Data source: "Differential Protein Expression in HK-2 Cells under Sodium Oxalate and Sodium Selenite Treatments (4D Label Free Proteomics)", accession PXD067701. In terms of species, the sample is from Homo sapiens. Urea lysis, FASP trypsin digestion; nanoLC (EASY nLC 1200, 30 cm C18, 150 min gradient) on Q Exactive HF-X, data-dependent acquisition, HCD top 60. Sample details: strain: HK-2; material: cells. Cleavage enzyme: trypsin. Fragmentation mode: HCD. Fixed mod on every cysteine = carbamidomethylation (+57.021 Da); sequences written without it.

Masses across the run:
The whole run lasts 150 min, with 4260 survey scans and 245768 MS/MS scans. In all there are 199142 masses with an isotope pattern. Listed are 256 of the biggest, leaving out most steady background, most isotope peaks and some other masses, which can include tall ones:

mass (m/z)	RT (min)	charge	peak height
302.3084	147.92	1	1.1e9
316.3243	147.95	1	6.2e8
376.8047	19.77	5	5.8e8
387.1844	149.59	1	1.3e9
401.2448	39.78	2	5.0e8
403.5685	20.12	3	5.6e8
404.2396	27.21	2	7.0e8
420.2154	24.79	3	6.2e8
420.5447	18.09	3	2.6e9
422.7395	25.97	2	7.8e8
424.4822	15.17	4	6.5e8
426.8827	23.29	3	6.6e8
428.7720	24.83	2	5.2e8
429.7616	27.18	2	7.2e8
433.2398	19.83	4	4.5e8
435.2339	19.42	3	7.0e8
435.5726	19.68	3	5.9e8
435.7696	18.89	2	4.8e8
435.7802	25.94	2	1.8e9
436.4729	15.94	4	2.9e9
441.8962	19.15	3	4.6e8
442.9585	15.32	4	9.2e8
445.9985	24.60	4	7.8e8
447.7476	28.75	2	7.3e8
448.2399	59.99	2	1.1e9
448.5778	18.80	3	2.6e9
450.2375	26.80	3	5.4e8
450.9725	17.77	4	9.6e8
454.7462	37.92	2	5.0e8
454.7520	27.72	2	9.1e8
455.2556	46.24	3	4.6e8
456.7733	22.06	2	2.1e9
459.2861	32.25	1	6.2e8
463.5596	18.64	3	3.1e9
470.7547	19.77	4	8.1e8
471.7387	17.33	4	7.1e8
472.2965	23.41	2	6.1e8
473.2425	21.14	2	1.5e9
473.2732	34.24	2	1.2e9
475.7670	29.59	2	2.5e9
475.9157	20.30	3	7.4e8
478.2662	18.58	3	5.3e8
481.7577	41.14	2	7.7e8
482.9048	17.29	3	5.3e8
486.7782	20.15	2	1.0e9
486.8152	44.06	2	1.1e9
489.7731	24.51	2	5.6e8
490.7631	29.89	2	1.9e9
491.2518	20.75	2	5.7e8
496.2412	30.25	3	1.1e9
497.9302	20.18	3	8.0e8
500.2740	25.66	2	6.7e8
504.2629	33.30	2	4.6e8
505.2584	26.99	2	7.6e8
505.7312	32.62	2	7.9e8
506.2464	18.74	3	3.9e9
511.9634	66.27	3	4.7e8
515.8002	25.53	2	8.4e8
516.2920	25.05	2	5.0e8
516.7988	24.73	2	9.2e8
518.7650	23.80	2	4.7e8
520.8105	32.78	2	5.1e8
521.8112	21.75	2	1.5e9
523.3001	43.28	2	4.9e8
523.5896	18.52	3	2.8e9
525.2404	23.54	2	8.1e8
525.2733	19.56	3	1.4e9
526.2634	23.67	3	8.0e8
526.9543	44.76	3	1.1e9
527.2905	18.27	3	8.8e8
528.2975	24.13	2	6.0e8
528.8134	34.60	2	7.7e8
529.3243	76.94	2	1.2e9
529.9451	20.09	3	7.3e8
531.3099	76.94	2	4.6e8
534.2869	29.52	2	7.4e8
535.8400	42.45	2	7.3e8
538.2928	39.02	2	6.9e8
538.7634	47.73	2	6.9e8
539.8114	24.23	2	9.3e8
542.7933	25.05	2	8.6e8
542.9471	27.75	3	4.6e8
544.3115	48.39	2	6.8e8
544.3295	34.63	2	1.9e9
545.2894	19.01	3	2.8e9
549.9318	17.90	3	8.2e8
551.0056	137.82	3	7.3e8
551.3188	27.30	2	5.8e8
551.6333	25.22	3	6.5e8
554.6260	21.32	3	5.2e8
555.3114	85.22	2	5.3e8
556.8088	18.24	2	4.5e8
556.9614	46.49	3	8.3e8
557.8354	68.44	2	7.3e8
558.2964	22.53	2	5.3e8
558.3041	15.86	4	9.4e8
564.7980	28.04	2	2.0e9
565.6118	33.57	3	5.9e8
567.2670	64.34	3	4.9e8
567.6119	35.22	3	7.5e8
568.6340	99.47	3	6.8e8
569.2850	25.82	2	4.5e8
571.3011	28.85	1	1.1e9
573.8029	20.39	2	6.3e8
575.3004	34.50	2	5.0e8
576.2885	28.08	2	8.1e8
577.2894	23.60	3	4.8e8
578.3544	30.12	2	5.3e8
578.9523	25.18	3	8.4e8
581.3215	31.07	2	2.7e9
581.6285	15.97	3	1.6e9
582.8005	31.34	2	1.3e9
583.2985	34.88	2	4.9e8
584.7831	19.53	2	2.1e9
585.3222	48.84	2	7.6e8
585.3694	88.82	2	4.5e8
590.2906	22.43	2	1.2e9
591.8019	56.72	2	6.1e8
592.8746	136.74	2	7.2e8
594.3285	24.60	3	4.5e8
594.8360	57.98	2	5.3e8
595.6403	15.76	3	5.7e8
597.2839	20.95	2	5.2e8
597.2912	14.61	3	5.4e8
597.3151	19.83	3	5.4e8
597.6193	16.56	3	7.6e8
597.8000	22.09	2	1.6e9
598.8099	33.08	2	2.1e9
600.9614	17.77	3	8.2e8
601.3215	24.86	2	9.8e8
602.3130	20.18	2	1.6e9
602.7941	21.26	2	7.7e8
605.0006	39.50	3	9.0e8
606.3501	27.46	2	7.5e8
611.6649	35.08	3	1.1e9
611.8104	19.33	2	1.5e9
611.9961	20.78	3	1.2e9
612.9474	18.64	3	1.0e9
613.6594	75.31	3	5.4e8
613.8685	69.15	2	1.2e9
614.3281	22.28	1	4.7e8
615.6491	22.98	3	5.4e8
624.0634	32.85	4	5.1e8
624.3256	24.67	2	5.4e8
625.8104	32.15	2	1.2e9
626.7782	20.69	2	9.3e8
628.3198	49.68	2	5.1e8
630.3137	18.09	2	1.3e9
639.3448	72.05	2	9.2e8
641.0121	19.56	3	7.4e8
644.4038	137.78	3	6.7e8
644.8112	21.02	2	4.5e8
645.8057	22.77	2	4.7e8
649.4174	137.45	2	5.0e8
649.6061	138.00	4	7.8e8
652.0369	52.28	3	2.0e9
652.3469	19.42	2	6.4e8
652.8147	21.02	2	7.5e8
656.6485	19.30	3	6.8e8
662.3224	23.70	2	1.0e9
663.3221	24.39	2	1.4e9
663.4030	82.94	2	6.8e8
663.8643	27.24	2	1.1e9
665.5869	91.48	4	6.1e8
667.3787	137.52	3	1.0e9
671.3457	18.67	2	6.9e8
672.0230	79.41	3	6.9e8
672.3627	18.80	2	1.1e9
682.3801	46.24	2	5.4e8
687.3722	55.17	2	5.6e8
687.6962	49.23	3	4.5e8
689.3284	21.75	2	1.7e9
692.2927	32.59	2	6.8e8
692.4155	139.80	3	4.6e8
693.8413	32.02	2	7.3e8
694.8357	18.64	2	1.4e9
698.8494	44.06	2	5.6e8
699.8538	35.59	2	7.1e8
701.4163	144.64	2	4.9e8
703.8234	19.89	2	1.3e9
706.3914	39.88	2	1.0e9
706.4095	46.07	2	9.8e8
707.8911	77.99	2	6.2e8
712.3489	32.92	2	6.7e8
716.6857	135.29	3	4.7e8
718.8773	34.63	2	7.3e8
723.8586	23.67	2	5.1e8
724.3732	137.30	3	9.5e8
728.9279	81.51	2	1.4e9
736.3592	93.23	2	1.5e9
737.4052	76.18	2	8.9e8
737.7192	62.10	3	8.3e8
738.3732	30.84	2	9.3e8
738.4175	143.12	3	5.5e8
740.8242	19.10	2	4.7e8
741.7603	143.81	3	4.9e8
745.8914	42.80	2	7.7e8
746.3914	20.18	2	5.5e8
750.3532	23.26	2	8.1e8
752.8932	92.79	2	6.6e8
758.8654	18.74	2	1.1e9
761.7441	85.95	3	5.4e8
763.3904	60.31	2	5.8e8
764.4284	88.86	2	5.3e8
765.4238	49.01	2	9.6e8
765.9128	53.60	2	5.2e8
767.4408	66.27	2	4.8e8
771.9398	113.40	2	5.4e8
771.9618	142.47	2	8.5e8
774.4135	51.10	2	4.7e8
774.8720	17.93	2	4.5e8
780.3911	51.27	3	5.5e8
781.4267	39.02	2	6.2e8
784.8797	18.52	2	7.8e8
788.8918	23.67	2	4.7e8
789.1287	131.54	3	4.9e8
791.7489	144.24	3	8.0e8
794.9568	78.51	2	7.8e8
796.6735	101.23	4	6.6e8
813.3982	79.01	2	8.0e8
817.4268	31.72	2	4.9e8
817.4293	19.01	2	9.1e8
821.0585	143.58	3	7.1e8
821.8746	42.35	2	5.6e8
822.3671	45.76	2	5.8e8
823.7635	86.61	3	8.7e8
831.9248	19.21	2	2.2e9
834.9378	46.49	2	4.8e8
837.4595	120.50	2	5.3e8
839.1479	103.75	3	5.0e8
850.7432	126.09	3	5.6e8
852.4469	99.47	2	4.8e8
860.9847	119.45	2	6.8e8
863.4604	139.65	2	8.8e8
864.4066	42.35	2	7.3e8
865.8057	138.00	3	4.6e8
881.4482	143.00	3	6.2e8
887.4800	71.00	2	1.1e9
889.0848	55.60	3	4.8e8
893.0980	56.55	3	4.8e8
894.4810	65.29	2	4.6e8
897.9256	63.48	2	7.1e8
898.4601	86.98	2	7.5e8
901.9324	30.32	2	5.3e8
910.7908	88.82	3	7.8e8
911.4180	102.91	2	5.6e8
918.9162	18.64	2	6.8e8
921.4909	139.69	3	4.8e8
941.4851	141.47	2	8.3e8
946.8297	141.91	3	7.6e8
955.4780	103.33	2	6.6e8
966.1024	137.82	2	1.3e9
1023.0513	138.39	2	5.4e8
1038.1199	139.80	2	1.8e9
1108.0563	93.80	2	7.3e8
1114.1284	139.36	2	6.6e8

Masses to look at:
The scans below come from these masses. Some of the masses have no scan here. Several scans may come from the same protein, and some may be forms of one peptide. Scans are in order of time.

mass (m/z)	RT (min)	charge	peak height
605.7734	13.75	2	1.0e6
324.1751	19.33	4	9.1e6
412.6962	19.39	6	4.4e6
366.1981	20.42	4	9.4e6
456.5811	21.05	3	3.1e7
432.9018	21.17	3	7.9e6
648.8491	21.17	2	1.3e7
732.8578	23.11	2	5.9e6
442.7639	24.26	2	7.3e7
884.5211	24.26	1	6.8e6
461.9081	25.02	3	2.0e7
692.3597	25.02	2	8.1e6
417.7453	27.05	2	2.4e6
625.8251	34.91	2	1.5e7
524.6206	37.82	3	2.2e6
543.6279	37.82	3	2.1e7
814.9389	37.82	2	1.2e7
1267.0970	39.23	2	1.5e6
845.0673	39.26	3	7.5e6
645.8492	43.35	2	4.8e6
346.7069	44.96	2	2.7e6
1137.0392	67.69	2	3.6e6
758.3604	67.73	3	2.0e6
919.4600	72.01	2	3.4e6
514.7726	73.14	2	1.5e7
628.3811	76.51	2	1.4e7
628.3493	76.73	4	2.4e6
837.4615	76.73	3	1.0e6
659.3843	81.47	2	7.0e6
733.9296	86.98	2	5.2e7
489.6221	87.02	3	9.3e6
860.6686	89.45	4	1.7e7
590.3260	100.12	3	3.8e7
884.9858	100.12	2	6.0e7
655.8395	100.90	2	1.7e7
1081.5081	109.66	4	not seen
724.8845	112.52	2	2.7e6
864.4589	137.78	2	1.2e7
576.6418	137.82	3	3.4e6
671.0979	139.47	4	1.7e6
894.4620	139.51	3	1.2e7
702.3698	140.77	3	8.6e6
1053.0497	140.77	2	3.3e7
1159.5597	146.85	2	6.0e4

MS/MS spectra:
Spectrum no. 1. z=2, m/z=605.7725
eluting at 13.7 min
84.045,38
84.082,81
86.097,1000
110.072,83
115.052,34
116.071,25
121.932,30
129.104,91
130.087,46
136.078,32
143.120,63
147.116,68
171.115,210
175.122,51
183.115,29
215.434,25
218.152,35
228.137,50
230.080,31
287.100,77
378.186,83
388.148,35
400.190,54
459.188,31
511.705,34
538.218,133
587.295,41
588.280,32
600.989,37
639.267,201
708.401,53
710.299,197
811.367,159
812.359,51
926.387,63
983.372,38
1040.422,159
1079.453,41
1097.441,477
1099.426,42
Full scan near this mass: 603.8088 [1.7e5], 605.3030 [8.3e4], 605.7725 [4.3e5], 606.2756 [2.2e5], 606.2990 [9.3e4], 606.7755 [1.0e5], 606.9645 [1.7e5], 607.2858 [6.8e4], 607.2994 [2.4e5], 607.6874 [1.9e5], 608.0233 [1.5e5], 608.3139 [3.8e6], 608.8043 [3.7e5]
Peptide candidates:
- IGGGDTATCCAK (99%)
Protein: Phosphoglycerate kinase 1 (PGK1, P00558) (or a close relative)
Matched peaks: 84.082 immonium K-17, 86.097 immonium L/I, 115.052 GG internal, 129.104 y(1)-18, 130.087 y(1)-17, 143.120 a(2), 147.116 y(1), 171.115 b(2), 218.152 y(2), 228.137 b(3), 230.080 GGD internal, 287.100 GGGD internal, 378.186 y(3), 400.190 b(5), 511.705 y(10)-18^2, 538.218 y(4), 639.267 y(5), 710.299 y(6), 811.367 y(7), 926.387 y(8), 1040.422 y(10), 1079.453 y(11)-18, 1097.441 y(11)

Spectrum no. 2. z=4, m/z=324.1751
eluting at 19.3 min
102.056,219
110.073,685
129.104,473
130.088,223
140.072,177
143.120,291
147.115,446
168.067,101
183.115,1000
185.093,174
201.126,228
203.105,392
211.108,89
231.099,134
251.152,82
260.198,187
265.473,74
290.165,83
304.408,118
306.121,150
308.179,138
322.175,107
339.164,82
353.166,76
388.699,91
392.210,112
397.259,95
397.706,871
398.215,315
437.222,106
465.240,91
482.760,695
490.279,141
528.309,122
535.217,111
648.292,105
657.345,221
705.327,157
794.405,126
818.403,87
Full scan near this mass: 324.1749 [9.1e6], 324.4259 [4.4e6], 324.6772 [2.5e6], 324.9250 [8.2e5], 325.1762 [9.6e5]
Peptide candidates:
- TEVGLHEMHIK (99%)
Protein: Filamin-B (FLNB, O75369)
Matched peaks: 102.056 immonium E, 110.073 immonium H, 129.104 y(1)-18, 130.088 y(1)-17, 147.115 y(1), 203.105 a(2), 231.099 b(2), 251.152 LH internal, 260.198 y(2), 265.473 y(6)^3, 322.175 y(8)^3, 388.699 y(6)-18^2, 397.259 y(3), 397.706 y(6)^2, 398.215 y(10)^3, 437.222 GLHE internal, 482.760 y(8)^2, 535.217 HEMH internal, 657.345 y(5), 794.405 y(6)

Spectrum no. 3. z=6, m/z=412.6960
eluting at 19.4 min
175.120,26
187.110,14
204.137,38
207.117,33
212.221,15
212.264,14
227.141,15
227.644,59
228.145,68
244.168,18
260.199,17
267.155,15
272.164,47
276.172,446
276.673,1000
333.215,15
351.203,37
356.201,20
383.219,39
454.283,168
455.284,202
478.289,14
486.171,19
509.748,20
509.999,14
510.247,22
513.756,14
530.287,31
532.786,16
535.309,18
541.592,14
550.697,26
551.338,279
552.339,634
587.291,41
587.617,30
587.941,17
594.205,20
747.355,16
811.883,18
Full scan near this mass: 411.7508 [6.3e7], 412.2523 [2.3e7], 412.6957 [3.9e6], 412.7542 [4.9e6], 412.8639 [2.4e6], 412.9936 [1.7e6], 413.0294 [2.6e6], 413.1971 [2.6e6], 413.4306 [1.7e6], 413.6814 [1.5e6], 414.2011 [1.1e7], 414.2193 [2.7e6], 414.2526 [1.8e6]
Peptide candidates:
- SGGSFFEHEGRPLCENHFHAR (70%)
Protein: Transforming growth factor beta-1-induced transcript 1 protein (TGFB1I1, O43294), if the peptide is right
Matched peaks: 175.120 y(1), 228.145 y(2)-18, 383.219 y(3), 530.287 y(4), 541.592 y(13)^3, 747.355 y(12)^2, 811.883 y(13)^2

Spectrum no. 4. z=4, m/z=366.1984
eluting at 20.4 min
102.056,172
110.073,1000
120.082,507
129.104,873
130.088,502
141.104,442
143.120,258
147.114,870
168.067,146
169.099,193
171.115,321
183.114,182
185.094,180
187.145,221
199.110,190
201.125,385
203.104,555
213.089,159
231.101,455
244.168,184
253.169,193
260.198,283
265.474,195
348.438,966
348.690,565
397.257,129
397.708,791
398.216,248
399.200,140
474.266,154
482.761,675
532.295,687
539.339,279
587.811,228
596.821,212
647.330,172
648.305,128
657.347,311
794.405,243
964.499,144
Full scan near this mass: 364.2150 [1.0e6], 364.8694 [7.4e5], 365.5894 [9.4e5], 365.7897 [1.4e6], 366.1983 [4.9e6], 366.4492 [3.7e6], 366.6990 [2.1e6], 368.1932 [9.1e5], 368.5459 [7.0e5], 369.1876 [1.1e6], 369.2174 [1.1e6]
Against scan 2, this peptide measures about 168.09 Da heavier. Shared peaks include scan 2's y(2), y(3), y(5), y(6), y(6)^2, y(6)^3, y(8)^2 and y(10)^3.
Peptide candidates:
- APTEVGLHEMHIK (99%)
Protein: Filamin-B (FLNB, O75369)
Matched peaks: 102.056 immonium E, 110.073 immonium H, 129.104 y(1)-18, 130.088 y(1)-17, 141.104 a(2), 143.120 GL-28 internal, 147.114 y(1), 169.099 b(2), 171.115 GL internal, 199.110 PT internal, 203.104 TE-28 internal, 213.089 TE-18 internal, 231.101 TE internal, 260.198 y(2), 265.474 y(6)^3, 348.438 y(12)^4, 348.690 y(12)^4 M+1, 397.257 y(3), 397.708 y(6)^2, 398.216 y(10)^3, 482.761 y(8)^2, 532.295 y(9)^2, 587.811 y(10)-18^2, 596.821 y(10)^2, 657.347 y(5), 794.405 y(6)

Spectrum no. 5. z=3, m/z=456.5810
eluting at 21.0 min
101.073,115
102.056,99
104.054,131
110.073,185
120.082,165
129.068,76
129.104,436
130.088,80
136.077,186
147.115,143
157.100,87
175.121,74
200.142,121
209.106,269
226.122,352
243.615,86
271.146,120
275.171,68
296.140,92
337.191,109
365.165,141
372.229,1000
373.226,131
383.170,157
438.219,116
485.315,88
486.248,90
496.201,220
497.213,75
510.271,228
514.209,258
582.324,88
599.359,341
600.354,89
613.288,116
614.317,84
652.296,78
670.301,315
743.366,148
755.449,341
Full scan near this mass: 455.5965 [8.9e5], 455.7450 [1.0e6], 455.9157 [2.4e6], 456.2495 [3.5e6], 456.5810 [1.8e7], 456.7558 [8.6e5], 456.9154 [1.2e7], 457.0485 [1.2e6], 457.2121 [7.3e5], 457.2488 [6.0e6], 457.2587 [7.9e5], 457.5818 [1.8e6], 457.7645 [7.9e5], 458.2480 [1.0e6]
Peptide candidates:
- AHSSMVGVNLPQK (99%)
Protein: Phosphoglycerate kinase 1 (PGK1, P00558)
Matched peaks: 101.073 immonium Q, 104.054 immonium M, 110.073 immonium H, 129.104 y(1)-18, 130.088 y(1)-17, 147.115 y(1), 157.100 VG internal, 209.106 b(2), 226.122 PQ internal, 275.171 y(2), 296.140 b(3), 365.165 b(4)-18, 372.229 y(3), 383.170 b(4), 485.315 y(4), 496.201 b(5)-18, 514.209 b(5), 582.324 y(5)-17, 599.359 y(5), 613.288 b(6), 652.296 b(7)-18, 670.301 b(7), 755.449 y(7)

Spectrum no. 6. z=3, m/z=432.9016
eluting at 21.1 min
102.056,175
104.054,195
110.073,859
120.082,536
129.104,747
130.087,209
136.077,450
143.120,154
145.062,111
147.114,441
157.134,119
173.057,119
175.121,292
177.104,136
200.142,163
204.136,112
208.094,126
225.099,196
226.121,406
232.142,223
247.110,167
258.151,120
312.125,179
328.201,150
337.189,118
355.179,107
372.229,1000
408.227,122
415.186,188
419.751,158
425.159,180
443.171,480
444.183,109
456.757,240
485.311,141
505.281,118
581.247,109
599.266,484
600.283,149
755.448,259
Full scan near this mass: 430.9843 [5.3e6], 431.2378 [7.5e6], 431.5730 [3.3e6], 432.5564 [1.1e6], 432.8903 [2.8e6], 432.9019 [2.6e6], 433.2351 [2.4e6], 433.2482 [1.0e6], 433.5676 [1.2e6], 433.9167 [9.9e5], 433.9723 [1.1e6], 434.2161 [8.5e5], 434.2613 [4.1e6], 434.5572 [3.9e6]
Relative to scan 5, this peptide measures about 71.04 Da lighter. The peaks in common include that scan's y(1), y(3), y(4) and y(7). Moved by the same mass: that scan's b(3) to 225.099 (b(2) here), b(4) to 312.125 (b(3) here), b(5) to 443.171 (b(4) here), b(7) to 599.266 (b(6) here).
Peptide candidates:
- HSSMVGVNLPQK (99%)
Protein: Phosphoglycerate kinase 1 (PGK1, P00558)
Matched peaks: 104.054 immonium M, 110.073 immonium H, 129.104 y(1)-18, 130.087 y(1)-17, 147.114 y(1), 225.099 b(2), 226.121 PQ internal, 258.151 y(2)-17, 312.125 b(3), 372.229 y(3), 425.159 b(4)-18, 443.171 b(4), 485.311 y(4), 581.247 b(6)-18, 599.266 b(6), 755.448 y(7)

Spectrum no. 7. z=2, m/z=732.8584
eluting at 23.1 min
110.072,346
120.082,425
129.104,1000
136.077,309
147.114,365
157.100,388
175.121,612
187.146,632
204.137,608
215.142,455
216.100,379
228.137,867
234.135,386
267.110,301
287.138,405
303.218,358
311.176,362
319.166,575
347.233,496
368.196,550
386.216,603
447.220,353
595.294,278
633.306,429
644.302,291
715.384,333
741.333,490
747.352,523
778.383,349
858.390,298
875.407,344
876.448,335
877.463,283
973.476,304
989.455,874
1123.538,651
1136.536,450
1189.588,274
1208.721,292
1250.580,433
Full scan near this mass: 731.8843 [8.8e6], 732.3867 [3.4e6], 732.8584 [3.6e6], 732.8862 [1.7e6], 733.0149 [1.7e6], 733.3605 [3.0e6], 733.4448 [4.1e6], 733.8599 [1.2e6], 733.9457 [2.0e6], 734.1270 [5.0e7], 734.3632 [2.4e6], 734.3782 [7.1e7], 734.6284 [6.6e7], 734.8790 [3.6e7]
Peptide candidates:
- ITNFNQNWQDGK (99%)
Protein: Filamin-B (FLNB, O75369)
Matched peaks: 120.082 immonium F, 129.104 y(1)-18, 147.114 y(1), 187.146 a(2), 204.137 y(2), 215.142 b(2), 311.176 b(3)-18, 319.166 y(3), 447.220 y(4), 633.306 y(5), 747.352 y(6), 858.390 y(7)-17, 875.407 y(7), 989.455 y(8), 1136.536 y(9), 1250.580 y(10)

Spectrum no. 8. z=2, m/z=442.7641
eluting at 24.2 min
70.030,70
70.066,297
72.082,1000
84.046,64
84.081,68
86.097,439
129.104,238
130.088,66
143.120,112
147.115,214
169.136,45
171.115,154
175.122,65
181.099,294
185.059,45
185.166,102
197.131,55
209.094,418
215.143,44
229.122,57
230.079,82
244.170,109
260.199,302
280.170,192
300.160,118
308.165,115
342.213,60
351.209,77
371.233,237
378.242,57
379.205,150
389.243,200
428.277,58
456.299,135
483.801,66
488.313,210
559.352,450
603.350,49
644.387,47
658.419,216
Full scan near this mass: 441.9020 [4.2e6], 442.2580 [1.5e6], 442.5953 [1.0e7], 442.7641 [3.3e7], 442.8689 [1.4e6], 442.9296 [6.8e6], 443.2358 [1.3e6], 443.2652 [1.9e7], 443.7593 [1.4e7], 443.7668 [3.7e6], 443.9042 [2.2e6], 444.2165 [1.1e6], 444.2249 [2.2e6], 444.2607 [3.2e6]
Peptide candidates:
- EPVAVELK (99%)
Protein: Phosphoglycerate kinase 1 (PGK1, P00558)
Matched peaks: 70.066 immonium P, 72.082 immonium V, 84.046 immonium E-18, 84.081 immonium K-17, 86.097 immonium L/I, 129.104 y(1)-18, 130.088 y(1)-17, 143.120 VA-28 internal, 147.115 y(1), 169.136 PV-28 internal, 171.115 VA internal, 197.131 PV internal, 209.094 b(2)-18, 229.122 VE internal, 260.199 y(2), 300.160 AVE internal, 308.165 b(3)-18, 371.233 y(3)-18, 378.242 y(7)^2, 379.205 b(4)-18, 389.243 y(3), 488.313 y(4), 559.352 y(5), 658.419 y(6)

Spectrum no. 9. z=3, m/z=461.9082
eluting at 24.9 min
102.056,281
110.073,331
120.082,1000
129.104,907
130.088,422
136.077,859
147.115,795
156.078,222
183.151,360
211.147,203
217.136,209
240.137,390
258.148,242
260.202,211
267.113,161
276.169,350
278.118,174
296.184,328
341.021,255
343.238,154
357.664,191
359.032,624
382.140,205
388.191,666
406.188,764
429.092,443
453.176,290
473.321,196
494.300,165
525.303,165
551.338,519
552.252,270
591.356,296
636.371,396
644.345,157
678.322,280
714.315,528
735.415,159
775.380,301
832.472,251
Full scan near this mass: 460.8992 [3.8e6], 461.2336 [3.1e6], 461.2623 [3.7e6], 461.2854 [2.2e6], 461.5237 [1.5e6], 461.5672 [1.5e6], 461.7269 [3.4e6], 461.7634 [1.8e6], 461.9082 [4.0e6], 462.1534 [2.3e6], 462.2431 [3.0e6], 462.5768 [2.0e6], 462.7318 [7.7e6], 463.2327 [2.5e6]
Peptide candidates:
- ADEHVPGSPFTVK (99%)
Protein: Filamin-B (FLNB, O75369)
Matched peaks: 102.056 immonium E, 110.073 immonium H, 120.082 immonium F, 129.104 y(1)-18, 130.088 y(1)-17, 147.115 y(1), 296.184 y(5)^2, 382.140 DEH internal, 453.176 b(4), 494.300 y(4), 552.252 b(5), 591.356 y(5), 735.415 y(7), 832.472 y(8)

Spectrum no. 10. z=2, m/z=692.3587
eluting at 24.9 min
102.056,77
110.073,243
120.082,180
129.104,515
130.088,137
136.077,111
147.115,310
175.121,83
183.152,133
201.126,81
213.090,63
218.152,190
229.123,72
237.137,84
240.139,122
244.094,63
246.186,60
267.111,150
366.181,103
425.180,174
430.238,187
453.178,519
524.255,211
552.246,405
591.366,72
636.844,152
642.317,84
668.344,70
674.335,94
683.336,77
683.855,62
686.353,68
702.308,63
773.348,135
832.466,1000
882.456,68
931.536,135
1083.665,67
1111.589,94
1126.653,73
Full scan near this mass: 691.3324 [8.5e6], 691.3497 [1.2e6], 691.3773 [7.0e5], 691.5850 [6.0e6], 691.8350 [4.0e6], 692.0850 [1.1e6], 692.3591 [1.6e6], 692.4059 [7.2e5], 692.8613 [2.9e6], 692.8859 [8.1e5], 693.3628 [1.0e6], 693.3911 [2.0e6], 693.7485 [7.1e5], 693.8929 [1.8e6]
Same neutral mass as scan 9, at another charge and at about the same time. The peaks in common include scan 9's b(4), b(5), y(1) and y(8).
Peptide candidates:
- ADEHVPGSPFTVK (90%)
Protein: Filamin-B (FLNB, O75369)
Matched peaks: 102.056 immonium E, 110.073 immonium H, 120.082 immonium F, 129.104 y(1)-18, 130.088 y(1)-17, 147.115 y(1), 201.126 TV internal, 237.137 HV internal, 246.186 y(2), 267.111 EH internal, 366.181 EHV internal, 425.180 a(4), 453.178 b(4), 524.255 a(5), 552.246 b(5), 832.466 y(8), 931.536 y(9)

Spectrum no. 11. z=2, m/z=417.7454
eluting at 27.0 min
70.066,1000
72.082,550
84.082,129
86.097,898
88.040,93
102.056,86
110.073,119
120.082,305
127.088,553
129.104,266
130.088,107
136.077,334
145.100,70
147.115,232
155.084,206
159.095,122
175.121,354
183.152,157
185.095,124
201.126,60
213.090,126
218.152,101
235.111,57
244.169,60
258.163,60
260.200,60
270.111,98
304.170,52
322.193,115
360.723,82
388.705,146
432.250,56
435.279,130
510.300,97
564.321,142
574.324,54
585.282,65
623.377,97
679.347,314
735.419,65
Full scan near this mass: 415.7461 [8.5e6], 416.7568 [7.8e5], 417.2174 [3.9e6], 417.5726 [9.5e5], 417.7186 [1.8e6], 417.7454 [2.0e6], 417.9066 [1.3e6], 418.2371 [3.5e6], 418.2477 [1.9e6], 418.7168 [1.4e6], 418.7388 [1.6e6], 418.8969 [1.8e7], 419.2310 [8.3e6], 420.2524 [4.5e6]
Peptide candidates:
- VGFVVDAK (55%)
Protein: Filamin-B (FLNB, O75369), if the peptide is right
Matched peaks: 72.082 immonium V, 84.082 immonium K-17, 88.040 immonium D, 120.082 immonium F, 129.104 a(2), 130.088 y(1)-17, 147.115 y(1), 201.126 y(2)-17, 218.152 y(2), 304.170 b(3), 432.250 y(4)

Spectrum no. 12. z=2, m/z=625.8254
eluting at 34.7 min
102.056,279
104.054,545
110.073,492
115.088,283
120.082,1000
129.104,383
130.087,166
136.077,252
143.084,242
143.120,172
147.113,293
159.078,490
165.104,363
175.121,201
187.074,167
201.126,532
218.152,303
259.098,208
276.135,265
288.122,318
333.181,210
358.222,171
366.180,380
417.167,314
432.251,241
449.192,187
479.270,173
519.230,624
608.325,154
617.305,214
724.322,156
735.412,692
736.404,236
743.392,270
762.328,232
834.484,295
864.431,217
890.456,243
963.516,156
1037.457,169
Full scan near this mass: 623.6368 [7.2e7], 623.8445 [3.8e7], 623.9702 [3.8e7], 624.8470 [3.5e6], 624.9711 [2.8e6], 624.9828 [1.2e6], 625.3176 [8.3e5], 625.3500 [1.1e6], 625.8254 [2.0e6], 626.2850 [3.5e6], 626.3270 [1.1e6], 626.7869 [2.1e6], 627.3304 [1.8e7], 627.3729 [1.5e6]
Peptide candidates:
- TGEEVGFVVDAK (99%)
Protein: Filamin-B (FLNB, O75369)
Matched peaks: 102.056 immonium E, 120.082 immonium F, 129.104 y(1)-18, 130.087 y(1)-17, 147.113 y(1), 159.078 b(2), 187.074 GE internal, 201.126 y(2)-17, 218.152 y(2), 288.122 b(3), 333.181 y(3), 417.167 b(4), 432.251 y(4), 617.305 p-17^2, 735.412 y(7), 834.484 y(8), 963.516 y(9)

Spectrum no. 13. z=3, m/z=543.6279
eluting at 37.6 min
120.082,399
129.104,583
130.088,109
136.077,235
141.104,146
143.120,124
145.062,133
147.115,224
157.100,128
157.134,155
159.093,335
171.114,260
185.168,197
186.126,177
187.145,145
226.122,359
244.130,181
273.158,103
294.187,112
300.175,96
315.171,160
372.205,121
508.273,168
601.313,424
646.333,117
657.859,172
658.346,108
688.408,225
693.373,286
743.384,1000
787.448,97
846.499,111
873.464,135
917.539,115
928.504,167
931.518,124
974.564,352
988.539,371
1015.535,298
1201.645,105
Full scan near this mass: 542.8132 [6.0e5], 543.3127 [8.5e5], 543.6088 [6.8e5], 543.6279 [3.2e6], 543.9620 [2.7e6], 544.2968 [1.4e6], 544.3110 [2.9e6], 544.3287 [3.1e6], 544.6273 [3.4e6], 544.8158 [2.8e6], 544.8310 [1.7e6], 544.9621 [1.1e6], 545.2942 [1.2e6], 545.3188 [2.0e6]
Peptide candidates:
- GSVAIWSGKPPICEK (99%)
Protein: Membrane cofactor protein (CD46, P15529)
Matched peaks: 129.104 y(1)-18, 130.088 y(1)-17, 143.120 VA-28 internal, 145.062 b(2), 147.115 y(1), 159.093 immonium W, 171.114 VA internal, 186.126 GK internal, 226.122 b(3)-18, 244.130 b(3), 273.158 SGK internal, 300.175 IW internal, 315.171 b(4), 508.273 y(9)^2, 601.313 y(10)^2, 646.333 y(5), 657.859 y(11)^2, 693.373 y(12)^2, 743.384 y(6), 928.504 y(8), 1015.535 y(9)

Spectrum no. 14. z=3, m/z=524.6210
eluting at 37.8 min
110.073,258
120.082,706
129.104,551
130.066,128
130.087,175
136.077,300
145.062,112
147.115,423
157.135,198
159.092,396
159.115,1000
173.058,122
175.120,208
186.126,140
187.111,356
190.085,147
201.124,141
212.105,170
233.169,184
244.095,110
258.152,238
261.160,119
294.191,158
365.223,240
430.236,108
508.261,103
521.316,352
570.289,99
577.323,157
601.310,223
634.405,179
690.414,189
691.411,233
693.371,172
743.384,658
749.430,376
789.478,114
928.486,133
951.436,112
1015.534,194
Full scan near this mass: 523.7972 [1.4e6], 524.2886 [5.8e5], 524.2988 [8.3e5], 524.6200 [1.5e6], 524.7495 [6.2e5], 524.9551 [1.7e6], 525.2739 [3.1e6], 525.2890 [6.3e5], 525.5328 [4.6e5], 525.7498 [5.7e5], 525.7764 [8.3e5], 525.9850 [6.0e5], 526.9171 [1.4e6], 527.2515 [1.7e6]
Against scan 13, the neutral mass is about 57.02 Da lighter. The two peak together, so the shorter may have broken off the longer in the ion source. Shared peaks include scan 13's y(1), y(6), y(9), y(10)^2 and y(12)^2. Shifted by that mass: scan 13's b(3) to 187.111 (b(2) here), b(4) to 258.152 (b(3) here).
Peptide candidates:
- SVAIWSGKPPICEK (90%)
Protein: Membrane cofactor protein (CD46, P15529)
Matched peaks: 129.104 y(1)-18, 130.066 y(2)-17^2, 130.087 y(1)-17, 147.115 y(1), 159.092 immonium W, 159.115 a(2), 187.111 b(2), 258.152 b(3), 601.310 y(10)^2, 693.371 y(12)^2, 743.384 y(6), 1015.534 y(9)

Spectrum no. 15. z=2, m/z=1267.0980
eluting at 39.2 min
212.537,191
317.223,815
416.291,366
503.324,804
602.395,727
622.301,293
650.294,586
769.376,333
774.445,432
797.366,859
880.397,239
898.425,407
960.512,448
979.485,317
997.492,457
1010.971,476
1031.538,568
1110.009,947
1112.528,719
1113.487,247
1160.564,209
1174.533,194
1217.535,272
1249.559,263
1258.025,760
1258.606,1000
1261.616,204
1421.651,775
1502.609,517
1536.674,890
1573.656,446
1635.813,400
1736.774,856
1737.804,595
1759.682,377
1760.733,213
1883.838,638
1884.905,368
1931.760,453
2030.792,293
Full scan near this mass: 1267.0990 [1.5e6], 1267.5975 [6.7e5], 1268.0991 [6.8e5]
Peptide candidates:
- ANEPTHFTVDCTEAGEGDVSVGIK (99%)
Protein: Filamin-B (FLNB, O75369)
Matched peaks: 317.223 y(3), 416.291 y(4), 503.324 y(5), 602.395 y(6), 622.301 y(13)-18^2, 650.294 b(6), 774.445 y(8), 797.366 b(7), 880.397 b(8)-18, 960.512 y(10), 997.492 b(9), 1010.971 y(19)^2, 1031.538 y(11), 1110.009 y(21)^2, 1160.564 y(12), 1174.533 y(22)^2, 1261.616 y(13), 1421.651 y(14), 1502.609 b(13), 1536.674 y(15), 1573.656 b(14), 1736.774 y(17), 1883.838 y(18), 1931.760 b(18)

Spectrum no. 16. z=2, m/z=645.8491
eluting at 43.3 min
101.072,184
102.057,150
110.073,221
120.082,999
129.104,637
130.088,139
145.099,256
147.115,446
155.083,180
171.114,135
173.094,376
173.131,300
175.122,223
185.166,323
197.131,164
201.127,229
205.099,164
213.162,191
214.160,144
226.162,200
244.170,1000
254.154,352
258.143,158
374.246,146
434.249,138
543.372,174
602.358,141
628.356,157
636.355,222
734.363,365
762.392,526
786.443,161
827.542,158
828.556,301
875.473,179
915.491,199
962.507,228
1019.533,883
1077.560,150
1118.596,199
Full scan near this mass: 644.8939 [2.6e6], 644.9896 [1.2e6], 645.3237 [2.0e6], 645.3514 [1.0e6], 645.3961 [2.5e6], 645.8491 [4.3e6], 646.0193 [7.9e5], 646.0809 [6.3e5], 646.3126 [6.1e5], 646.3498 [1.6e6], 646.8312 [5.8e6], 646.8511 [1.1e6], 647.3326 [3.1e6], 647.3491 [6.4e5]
Peptide candidates:
- ATVGSICDLNLK (99%)
Protein: Filamin-B (FLNB, O75369)
Matched peaks: 129.104 y(1)-18, 130.088 y(1)-17, 145.099 a(2), 147.115 y(1), 155.083 b(2)-18, 173.094 b(2), 173.131 TV-28 internal, 201.127 TV internal, 244.170 a(3), 254.154 b(3)-18, 374.246 y(3), 602.358 y(5), 762.392 y(6), 875.473 y(7), 962.507 y(8), 1019.533 y(9), 1118.596 y(10)

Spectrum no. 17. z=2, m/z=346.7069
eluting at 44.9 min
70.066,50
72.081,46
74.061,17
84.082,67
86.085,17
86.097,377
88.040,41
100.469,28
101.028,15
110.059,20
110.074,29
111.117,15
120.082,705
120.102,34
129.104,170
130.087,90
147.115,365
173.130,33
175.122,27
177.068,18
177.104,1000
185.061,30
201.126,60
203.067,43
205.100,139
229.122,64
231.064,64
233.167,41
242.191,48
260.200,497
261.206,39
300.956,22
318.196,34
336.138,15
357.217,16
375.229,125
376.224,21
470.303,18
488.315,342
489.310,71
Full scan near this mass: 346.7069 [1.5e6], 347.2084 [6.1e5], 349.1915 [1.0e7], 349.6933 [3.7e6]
Peptide candidates: none found

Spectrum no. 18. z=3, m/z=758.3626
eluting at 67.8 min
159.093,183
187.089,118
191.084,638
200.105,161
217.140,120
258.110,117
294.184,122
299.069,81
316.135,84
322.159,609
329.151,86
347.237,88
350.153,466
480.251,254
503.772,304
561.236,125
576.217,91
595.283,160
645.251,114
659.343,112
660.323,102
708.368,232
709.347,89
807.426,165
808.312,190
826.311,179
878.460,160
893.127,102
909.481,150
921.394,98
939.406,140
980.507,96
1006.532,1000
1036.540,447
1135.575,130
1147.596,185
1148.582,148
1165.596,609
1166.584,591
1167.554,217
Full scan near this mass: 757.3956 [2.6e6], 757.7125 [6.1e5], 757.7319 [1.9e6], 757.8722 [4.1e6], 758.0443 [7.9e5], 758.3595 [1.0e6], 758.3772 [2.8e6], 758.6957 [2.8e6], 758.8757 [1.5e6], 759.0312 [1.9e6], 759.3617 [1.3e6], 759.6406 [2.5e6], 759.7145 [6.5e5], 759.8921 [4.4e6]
Peptide candidates:
- N[+0.9840]GSCGVSYIAQEPGNYEVSIK (85%)
Protein: Filamin-B (FLNB, O75369)
Matched peaks: 329.151 AQE internal, 347.237 y(3), 503.772 y(9)^2, 561.236 PGNYE internal, 576.217 b(6), 808.312 b(8)-18, 826.311 b(8), 909.481 y(8), 921.394 b(9)-18, 939.406 b(9), 1006.532 y(9), 1135.575 y(10)

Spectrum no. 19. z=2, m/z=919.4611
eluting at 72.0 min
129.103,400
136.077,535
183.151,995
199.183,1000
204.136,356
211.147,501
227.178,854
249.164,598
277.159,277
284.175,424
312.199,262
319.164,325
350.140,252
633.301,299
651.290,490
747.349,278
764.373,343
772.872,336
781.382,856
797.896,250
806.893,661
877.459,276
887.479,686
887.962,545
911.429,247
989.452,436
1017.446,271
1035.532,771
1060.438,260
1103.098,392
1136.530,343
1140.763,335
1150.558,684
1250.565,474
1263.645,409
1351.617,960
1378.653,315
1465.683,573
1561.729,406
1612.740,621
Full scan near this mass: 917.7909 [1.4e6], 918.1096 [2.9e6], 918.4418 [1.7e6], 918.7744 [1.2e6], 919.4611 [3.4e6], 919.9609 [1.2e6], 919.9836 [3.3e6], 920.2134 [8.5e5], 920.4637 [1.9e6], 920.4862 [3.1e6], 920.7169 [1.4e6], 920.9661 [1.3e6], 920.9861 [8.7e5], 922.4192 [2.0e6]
Compared with scan 7, the neutral mass is about 373.21 Da heavier. Recurring here: that scan's y(2), y(3), y(5), y(6), y(8), y(9) and y(10).
Peptide candidates:
- YLPITNFNQNWQDGK (99%)
Protein: Filamin-B (FLNB, O75369)
Matched peaks: 129.103 y(1)-18, 136.077 immonium Y, 204.136 y(2), 249.164 a(2), 277.159 b(2), 319.164 y(3), 633.301 y(5), 747.349 y(6), 772.872 y(13)-17^2, 781.382 y(13)^2, 989.452 y(8), 1136.530 y(9), 1250.565 y(10), 1351.617 y(11)

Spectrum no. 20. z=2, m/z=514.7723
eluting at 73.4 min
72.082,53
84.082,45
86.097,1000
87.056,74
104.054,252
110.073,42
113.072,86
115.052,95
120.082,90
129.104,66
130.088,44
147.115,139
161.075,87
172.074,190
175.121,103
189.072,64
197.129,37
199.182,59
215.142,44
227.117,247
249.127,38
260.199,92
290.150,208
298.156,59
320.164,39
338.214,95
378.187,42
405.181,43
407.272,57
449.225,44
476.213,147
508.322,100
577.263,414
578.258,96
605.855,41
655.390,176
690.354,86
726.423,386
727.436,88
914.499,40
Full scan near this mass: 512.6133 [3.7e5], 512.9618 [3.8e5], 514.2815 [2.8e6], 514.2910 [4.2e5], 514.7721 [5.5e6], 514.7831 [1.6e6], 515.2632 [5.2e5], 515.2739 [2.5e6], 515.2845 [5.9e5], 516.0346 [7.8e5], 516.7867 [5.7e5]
Peptide candidates:
- GGGMAFTFLK (99%)
Protein: Phosphoglycerate kinase 1 (PGK1, P00558)
Matched peaks: 84.082 immonium K-17, 86.097 immonium L/I, 87.056 a(2), 104.054 immonium M, 115.052 b(2), 120.082 immonium F, 129.104 y(1)-18, 130.088 y(1)-17, 147.115 y(1), 161.075 GM-28 internal, 172.074 b(3), 189.072 GM internal, 249.127 FT internal, 260.199 y(2), 320.164 AFT internal, 407.272 y(3), 508.322 y(4), 655.390 y(5), 726.423 y(6), 914.499 y(8)

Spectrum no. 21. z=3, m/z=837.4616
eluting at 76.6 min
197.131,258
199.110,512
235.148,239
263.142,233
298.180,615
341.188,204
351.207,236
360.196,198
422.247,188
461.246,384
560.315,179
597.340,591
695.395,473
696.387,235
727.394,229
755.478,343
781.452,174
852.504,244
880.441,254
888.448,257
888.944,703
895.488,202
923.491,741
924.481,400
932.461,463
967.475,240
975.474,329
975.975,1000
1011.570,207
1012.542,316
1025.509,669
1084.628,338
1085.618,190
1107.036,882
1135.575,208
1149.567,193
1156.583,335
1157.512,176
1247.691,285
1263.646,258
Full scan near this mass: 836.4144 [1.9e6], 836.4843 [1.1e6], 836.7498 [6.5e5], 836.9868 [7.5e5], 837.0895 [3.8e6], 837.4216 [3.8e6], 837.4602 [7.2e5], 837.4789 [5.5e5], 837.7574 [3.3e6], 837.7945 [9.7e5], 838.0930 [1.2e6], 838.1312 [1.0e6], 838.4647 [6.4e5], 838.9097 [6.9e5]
Peptide candidates:
- LGRPDGVPMPDKYSLEPVAVELK (90%)
Protein: Phosphoglycerate kinase 1 (PGK1, P00558)
Matched peaks: 695.395 b(7), 755.478 y(7), 923.491 b(9), 1135.575 b(11)

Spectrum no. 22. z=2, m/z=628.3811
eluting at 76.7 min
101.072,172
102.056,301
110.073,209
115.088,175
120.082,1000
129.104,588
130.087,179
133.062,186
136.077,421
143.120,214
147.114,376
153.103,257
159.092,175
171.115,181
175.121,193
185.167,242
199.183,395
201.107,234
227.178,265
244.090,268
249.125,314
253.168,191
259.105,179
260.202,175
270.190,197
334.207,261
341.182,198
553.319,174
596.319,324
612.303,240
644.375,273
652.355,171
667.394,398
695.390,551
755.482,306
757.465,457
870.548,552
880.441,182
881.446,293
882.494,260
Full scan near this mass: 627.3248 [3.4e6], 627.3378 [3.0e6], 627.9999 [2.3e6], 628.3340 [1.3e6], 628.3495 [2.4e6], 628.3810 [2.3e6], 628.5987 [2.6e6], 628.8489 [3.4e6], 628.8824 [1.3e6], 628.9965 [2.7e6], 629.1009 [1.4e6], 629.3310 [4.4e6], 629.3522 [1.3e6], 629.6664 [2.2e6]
Peptide candidates:
- AAGSVILLENLR (70%)
Protein: Phosphoglycerate kinase 1 (PGK1, P00558), if the peptide is right
Matched peaks: 102.056 immonium E, 115.088 a(2), 175.121 y(1), 644.375 y(5), 757.465 y(6), 870.548 y(7)

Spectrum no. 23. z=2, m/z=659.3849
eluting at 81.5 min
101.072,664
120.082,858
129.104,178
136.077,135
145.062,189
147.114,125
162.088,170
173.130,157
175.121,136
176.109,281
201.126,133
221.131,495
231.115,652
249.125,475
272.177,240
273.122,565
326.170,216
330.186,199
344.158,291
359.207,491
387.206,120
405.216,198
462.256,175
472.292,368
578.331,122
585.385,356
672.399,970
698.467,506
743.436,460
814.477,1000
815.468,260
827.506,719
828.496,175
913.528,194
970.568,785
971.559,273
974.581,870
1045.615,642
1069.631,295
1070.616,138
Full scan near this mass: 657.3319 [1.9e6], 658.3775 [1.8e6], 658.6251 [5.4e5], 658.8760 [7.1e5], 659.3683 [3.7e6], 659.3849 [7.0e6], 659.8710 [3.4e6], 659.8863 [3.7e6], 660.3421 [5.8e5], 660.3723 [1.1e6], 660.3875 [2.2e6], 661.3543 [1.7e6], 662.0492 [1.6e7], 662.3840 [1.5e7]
Peptide candidates:
- FTVGVAAPLDLSK (99%)
Protein: Filamin-B (FLNB, O75369)
Matched peaks: 120.082 immonium F, 129.104 y(1)-18, 147.114 y(1), 173.130 TV-28 internal, 201.126 TV internal, 221.131 a(2), 231.115 b(2)-18, 249.125 b(2), 330.186 b(3)-18, 387.206 b(4)-18, 405.216 b(4), 462.256 y(4), 672.399 y(6), 743.436 y(7), 814.477 y(8), 970.568 y(10), 1069.631 y(11)

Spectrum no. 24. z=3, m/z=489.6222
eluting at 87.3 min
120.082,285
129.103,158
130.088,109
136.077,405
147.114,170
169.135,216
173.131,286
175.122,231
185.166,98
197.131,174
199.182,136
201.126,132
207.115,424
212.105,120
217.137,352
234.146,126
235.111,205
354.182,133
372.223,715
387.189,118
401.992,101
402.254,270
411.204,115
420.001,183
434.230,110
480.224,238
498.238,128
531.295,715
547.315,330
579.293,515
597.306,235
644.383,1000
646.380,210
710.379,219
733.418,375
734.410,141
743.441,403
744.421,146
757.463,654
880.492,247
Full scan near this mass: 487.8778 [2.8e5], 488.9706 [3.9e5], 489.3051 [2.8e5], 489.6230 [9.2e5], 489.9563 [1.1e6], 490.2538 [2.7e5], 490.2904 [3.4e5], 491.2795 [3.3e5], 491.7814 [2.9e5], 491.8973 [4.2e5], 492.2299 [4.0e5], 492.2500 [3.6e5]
Peptide candidates:
- NPAAGSVILLENLR (99%)
Protein: Phosphoglycerate kinase 1 (PGK1, P00558)
Matched peaks: 175.122 y(1), 212.105 b(2), 354.182 b(4), 402.254 y(3), 411.204 b(5), 480.224 b(6)-18, 498.238 b(6), 531.295 y(4), 579.293 b(7)-18, 597.306 b(7), 644.383 y(5), 757.463 y(6)

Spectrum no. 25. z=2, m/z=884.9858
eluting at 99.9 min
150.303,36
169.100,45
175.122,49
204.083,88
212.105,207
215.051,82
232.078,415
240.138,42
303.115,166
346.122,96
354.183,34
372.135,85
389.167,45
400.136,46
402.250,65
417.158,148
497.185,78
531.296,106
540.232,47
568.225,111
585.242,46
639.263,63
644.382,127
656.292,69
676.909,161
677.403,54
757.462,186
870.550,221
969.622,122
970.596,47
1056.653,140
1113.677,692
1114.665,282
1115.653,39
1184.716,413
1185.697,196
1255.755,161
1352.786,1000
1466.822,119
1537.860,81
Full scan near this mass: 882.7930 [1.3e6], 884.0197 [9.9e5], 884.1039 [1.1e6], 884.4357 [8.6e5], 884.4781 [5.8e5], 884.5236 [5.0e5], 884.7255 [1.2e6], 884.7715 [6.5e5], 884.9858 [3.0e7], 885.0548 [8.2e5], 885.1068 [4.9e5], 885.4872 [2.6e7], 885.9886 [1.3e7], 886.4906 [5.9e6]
Relative to scan 24, the neutral mass is about 302.11 Da heavier. Recurring here: that scan's y(1), y(3), y(4), y(5) and y(6). Moved by the same mass: that scan's b(4) to 656.292 (b(7) here).
Peptide candidates:
- ACANPAAGSVILLENLR (99%)
Protein: Phosphoglycerate kinase 1 (PGK1, P00558)
Matched peaks: 169.100 PA internal, 175.122 y(1), 204.083 a(2), 212.105 NP internal, 232.078 b(2), 240.138 PAA internal, 303.115 b(3), 346.122 CAN internal, 354.183 ANPA internal, 389.167 a(4), 400.136 b(4)-17, 402.250 y(3), 417.158 b(4), 497.185 b(5)-17, 531.296 y(4), 568.225 b(6)-17, 585.242 b(6), 639.263 b(7)-17, 644.382 y(5), 656.292 b(7), 676.909 y(13)^2, 757.462 y(6), 870.550 y(7), 969.622 y(8), 1056.653 y(9), 1113.677 y(10), 1184.716 y(11), 1255.755 y(12), 1352.786 y(13), 1537.860 y(15)

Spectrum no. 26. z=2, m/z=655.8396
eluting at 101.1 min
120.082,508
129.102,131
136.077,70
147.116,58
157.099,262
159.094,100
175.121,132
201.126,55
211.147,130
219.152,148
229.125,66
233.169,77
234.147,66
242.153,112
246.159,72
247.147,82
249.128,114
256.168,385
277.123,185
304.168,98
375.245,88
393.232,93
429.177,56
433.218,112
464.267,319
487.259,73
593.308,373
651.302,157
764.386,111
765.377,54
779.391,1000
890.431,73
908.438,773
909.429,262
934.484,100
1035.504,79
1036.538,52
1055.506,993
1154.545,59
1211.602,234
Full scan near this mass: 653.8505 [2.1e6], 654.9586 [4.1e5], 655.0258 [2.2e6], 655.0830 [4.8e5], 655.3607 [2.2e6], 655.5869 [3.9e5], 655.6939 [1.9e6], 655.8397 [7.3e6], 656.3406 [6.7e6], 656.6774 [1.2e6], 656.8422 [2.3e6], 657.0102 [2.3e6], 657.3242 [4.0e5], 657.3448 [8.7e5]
Peptide candidates:
- VGVFEWEAFAR (99%)
Protein: Phosphoglycerate kinase 1 (PGK1, P00558)
Matched peaks: 120.082 immonium F, 129.102 a(2), 157.099 b(2), 159.094 immonium W, 175.121 y(1), 219.152 VF-28 internal, 246.159 y(2), 247.147 VF internal, 249.128 FE-28 internal, 256.168 b(3), 277.123 FE internal, 304.168 GVF internal, 393.232 y(3), 464.267 y(4), 593.308 y(5), 779.391 y(6), 890.431 y(7)-18, 908.438 y(7), 1055.506 y(8), 1211.602 y(10)

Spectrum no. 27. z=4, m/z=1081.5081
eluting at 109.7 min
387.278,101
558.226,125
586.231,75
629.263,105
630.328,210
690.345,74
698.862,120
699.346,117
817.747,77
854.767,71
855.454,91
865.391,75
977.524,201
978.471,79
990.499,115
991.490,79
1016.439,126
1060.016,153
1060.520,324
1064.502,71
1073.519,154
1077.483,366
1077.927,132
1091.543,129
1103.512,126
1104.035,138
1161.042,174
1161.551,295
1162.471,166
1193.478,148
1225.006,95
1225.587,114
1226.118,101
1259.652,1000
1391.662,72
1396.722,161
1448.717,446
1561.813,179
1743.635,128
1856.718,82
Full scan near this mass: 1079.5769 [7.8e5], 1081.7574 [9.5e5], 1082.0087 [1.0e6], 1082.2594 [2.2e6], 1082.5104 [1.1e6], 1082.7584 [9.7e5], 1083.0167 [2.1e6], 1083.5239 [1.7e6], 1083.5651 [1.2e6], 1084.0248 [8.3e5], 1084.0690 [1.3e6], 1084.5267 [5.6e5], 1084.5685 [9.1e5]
Peptide candidates:
- EPGEYAVHIMCDDEDIKDSPYMAFIHPATGGYNPDLVR (60%)
Protein: Filamin-B (FLNB, O75369), if the peptide is right
Matched peaks: 387.278 y(3), 558.226 b(5)-18, 629.263 b(6)-18, 630.328 y(12)^2, 690.345 y(13)-17^2, 698.862 y(13)^2, 854.767 y(23)^3, 855.454 y(16)-18^2, 865.391 b(8)-18, 978.471 b(9)-18, 990.499 y(9), 1060.016 y(19)^2, 1060.520 y(19)^2 M+1, 1073.519 y(10)-18, 1091.543 y(10), 1161.042 y(21)^2, 1161.551 y(21)^2 M+1, 1259.652 y(12), 1396.722 y(13), 1743.635 b(15)-18, 1856.718 b(16)-18

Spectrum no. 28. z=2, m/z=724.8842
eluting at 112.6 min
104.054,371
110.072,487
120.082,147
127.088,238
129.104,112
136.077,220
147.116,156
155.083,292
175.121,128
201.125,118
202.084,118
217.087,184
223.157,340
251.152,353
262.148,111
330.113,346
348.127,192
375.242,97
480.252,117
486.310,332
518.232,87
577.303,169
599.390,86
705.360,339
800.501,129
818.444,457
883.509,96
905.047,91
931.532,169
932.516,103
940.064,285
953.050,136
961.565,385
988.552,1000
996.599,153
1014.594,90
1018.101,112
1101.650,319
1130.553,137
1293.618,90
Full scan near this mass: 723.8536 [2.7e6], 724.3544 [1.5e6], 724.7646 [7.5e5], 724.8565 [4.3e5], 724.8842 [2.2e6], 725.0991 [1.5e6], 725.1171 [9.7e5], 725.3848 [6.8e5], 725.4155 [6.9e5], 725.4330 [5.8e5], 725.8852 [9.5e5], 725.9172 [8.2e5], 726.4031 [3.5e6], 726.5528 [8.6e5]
Peptide candidates:
- DTMLGLLQSDLSR (99%)
Protein: Transforming growth factor beta-1-induced transcript 1 protein (TGFB1I1, O43294)
Matched peaks: 104.054 immonium M, 175.121 y(1), 217.087 b(2), 330.113 b(3)-18, 348.127 b(3), 375.242 y(3), 518.232 b(5), 577.303 y(5), 705.360 y(6), 818.444 y(7), 931.532 y(8), 988.552 y(9)

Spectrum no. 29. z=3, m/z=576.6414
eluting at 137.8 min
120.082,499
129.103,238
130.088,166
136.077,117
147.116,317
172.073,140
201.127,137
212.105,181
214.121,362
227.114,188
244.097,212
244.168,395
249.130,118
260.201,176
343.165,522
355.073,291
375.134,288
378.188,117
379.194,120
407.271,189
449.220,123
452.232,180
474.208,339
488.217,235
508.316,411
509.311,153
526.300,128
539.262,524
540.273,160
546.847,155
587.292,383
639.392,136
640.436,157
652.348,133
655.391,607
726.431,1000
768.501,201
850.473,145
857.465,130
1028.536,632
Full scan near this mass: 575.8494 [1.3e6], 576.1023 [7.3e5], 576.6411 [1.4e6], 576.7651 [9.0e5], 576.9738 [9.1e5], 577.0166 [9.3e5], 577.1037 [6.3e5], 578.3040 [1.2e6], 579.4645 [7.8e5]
Against scan 20, this peptide measures about 699.37 Da heavier. Shared peaks include that scan's y(1), y(2), y(3), y(4), y(5) and y(6).
Peptide candidates:
- VNEMIIGGGMAFTFLK (99%)
Protein: Phosphoglycerate kinase 1 (PGK1, P00558)
Matched peaks: 120.082 immonium F, 129.103 y(1)-18, 130.088 y(1)-17, 147.116 y(1), 172.073 GGG internal, 214.121 b(2), 244.097 NE internal, 260.201 y(2), 343.165 b(3), 407.271 y(3), 474.208 b(4), 508.316 y(4), 587.292 b(5), 655.391 y(5), 726.431 y(6), 857.465 y(7), 1028.536 y(10)

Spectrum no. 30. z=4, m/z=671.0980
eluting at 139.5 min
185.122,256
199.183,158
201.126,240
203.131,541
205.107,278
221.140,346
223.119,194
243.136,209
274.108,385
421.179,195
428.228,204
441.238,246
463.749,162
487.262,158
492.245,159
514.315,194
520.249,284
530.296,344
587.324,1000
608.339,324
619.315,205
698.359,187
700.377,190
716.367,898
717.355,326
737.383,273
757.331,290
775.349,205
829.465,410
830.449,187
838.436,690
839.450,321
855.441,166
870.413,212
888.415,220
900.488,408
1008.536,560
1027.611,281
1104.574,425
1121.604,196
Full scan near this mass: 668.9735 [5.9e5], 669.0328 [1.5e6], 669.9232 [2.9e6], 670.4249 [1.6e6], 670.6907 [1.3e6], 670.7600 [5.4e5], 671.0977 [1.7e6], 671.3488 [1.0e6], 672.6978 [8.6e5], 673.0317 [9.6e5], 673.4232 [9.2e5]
Peptide candidates:
- SADFVVESIGSEVGSLGFAIEGPSQAK (90%)
Protein: Filamin-B (FLNB, O75369)
Matched peaks: 201.126 y(2)-17, 274.108 b(3), 421.179 b(4), 520.249 b(5), 530.296 y(5), 587.324 y(6), 619.315 b(6), 698.359 y(7)-18, 716.367 y(7), 829.465 y(8), 900.488 y(9), 1104.574 y(11)

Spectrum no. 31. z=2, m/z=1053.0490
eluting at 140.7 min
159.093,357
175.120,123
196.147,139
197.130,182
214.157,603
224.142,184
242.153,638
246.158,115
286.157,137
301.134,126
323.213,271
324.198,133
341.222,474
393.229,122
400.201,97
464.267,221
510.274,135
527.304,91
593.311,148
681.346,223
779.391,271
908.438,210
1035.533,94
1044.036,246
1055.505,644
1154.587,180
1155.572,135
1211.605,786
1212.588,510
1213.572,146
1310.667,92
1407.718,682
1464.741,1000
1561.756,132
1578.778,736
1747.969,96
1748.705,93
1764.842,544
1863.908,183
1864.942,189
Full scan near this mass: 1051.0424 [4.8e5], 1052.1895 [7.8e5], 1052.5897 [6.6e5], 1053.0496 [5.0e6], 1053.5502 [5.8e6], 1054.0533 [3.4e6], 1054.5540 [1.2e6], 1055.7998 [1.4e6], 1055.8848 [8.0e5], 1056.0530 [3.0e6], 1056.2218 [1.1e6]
Relative to scan 26, this peptide measures about 794.42 Da heavier. The peaks in common include that scan's y(2), y(3), y(4), y(5), y(6), y(7), y(8) and y(10).
Peptide candidates:
- QIVWNGPVGVFEWEAFAR (99%)
Protein: Phosphoglycerate kinase 1 (PGK1, P00558)
Matched peaks: 159.093 immonium W, 175.120 y(1), 197.130 PV internal, 214.157 a(2), 224.142 b(2)-18, 242.153 b(2), 246.158 y(2), 286.157 VW internal, 301.134 WN internal, 323.213 b(3)-18, 324.198 b(3)-17, 341.222 b(3), 393.229 y(3), 400.201 VWN internal, 464.267 y(4), 510.274 b(4)-17, 527.304 b(4), 593.311 y(5), 681.346 b(6)-17, 779.391 y(6), 908.438 y(7), 1044.036 p-18^2, 1055.505 y(8), 1211.605 y(10), 1310.667 y(11), 1407.718 y(12), 1464.741 y(13), 1561.756 y(14)-17, 1578.778 y(14)

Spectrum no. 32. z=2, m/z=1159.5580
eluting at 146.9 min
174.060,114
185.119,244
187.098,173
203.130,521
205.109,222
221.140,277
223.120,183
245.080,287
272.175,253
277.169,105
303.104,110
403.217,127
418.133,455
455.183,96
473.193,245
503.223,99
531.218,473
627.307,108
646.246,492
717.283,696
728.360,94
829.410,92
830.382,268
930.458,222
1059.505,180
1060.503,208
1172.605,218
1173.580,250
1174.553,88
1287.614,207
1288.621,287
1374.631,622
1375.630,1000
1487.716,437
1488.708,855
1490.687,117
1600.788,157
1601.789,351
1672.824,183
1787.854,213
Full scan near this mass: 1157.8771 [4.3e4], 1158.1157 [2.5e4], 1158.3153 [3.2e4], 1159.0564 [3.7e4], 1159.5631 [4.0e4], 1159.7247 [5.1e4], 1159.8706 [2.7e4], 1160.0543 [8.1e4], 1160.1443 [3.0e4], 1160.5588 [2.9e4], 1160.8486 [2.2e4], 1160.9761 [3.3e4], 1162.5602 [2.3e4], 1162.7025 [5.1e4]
Peptide candidates: no confident match

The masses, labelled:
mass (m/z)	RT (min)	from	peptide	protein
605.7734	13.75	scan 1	IGGGDTATCCAK	PGK1 (or a close relative)
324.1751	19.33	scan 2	TEVGLHEMHIK	FLNB
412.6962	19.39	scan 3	SGGSFFEHEGRPLCENHFHAR (uncertain)	TGFB1I1, if the peptide is right
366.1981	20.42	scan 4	APTEVGLHEMHIK	FLNB
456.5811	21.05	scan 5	AHSSMVGVNLPQK	PGK1
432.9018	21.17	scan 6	HSSMVGVNLPQK	PGK1
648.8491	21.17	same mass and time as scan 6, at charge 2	HSSMVGVNLPQK	PGK1
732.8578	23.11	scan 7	ITNFNQNWQDGK	FLNB
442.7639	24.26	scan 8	EPVAVELK	PGK1
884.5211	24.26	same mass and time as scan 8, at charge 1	EPVAVELK	PGK1
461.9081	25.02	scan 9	ADEHVPGSPFTVK	FLNB
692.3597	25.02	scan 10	ADEHVPGSPFTVK	FLNB
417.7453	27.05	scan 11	VGFVVDAK (uncertain)	FLNB, if the peptide is right
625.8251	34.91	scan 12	TGEEVGFVVDAK	FLNB
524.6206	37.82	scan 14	SVAIWSGKPPICEK	CD46
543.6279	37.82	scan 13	GSVAIWSGKPPICEK	CD46
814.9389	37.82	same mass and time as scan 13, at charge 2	GSVAIWSGKPPICEK	CD46
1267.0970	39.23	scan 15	ANEPTHFTVDCTEAGEGDVSVGIK	FLNB
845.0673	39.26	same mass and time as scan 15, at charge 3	ANEPTHFTVDCTEAGEGDVSVGIK	FLNB
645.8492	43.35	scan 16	ATVGSICDLNLK	FLNB
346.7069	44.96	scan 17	unlabelled	-
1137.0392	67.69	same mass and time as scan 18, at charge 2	N[+0.9840]GSCGVSYIAQEPGNYEVSIK	FLNB
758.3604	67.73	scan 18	N[+0.9840]GSCGVSYIAQEPGNYEVSIK	FLNB
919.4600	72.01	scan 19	YLPITNFNQNWQDGK	FLNB
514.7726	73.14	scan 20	GGGMAFTFLK	PGK1
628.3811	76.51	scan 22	AAGSVILLENLR (uncertain)	PGK1, if the peptide is right
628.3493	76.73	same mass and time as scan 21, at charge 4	LGRPDGVPMPDKYSLEPVAVELK	PGK1
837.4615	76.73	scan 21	LGRPDGVPMPDKYSLEPVAVELK	PGK1
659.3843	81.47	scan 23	FTVGVAAPLDLSK	FLNB
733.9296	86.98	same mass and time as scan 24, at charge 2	NPAAGSVILLENLR	PGK1
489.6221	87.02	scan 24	NPAAGSVILLENLR	PGK1
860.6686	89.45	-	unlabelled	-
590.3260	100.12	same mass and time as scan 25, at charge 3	ACANPAAGSVILLENLR	PGK1
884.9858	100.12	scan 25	ACANPAAGSVILLENLR	PGK1
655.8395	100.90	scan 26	VGVFEWEAFAR	PGK1
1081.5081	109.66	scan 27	EPGEYAVHIMCDDEDIKDSPYMAFIHPATGGYNPDLVR (uncertain)	FLNB, if the peptide is right
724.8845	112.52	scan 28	DTMLGLLQSDLSR	TGFB1I1
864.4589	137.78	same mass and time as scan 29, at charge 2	VNEMIIGGGMAFTFLK	PGK1
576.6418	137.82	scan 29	VNEMIIGGGMAFTFLK	PGK1
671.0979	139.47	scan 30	SADFVVESIGSEVGSLGFAIEGPSQAK	FLNB
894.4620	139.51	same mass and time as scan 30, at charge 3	SADFVVESIGSEVGSLGFAIEGPSQAK	FLNB
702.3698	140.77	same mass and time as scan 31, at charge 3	QIVWNGPVGVFEWEAFAR	PGK1
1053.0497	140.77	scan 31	QIVWNGPVGVFEWEAFAR	PGK1
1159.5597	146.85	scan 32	unlabelled	-

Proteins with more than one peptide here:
- Scans 1, 5, 6, 8, 20, 21, 24, 25, 26, 29 and 31: 11 peptides of Phosphoglycerate kinase 1 (PGK1, P00558). These scans cover residues 64-86, 107-123, 172-184, 231-246, 333-350 and 371-382 of its 417 residues. 1 of the peptides could also come from a close relative. Scan 22 may belong here too.
- Scans 2, 4, 7, 9, 10, 12, 15, 16, 18, 19, 23 and 30: 11 peptides of Filamin-B (FLNB, O75369). These scans cover residues 155-169, 567-593, 759-782, 934-946, 1630-1641, 1789-1801, 2076-2088, 2109-2120 and 2245-2265 of its 2602 residues. Scans 11 and 27 may belong here too.
- Scans 13 and 14: 2 peptides of Membrane cofactor protein (CD46, P15529). These scans cover residues 145-159 of its 392 residues.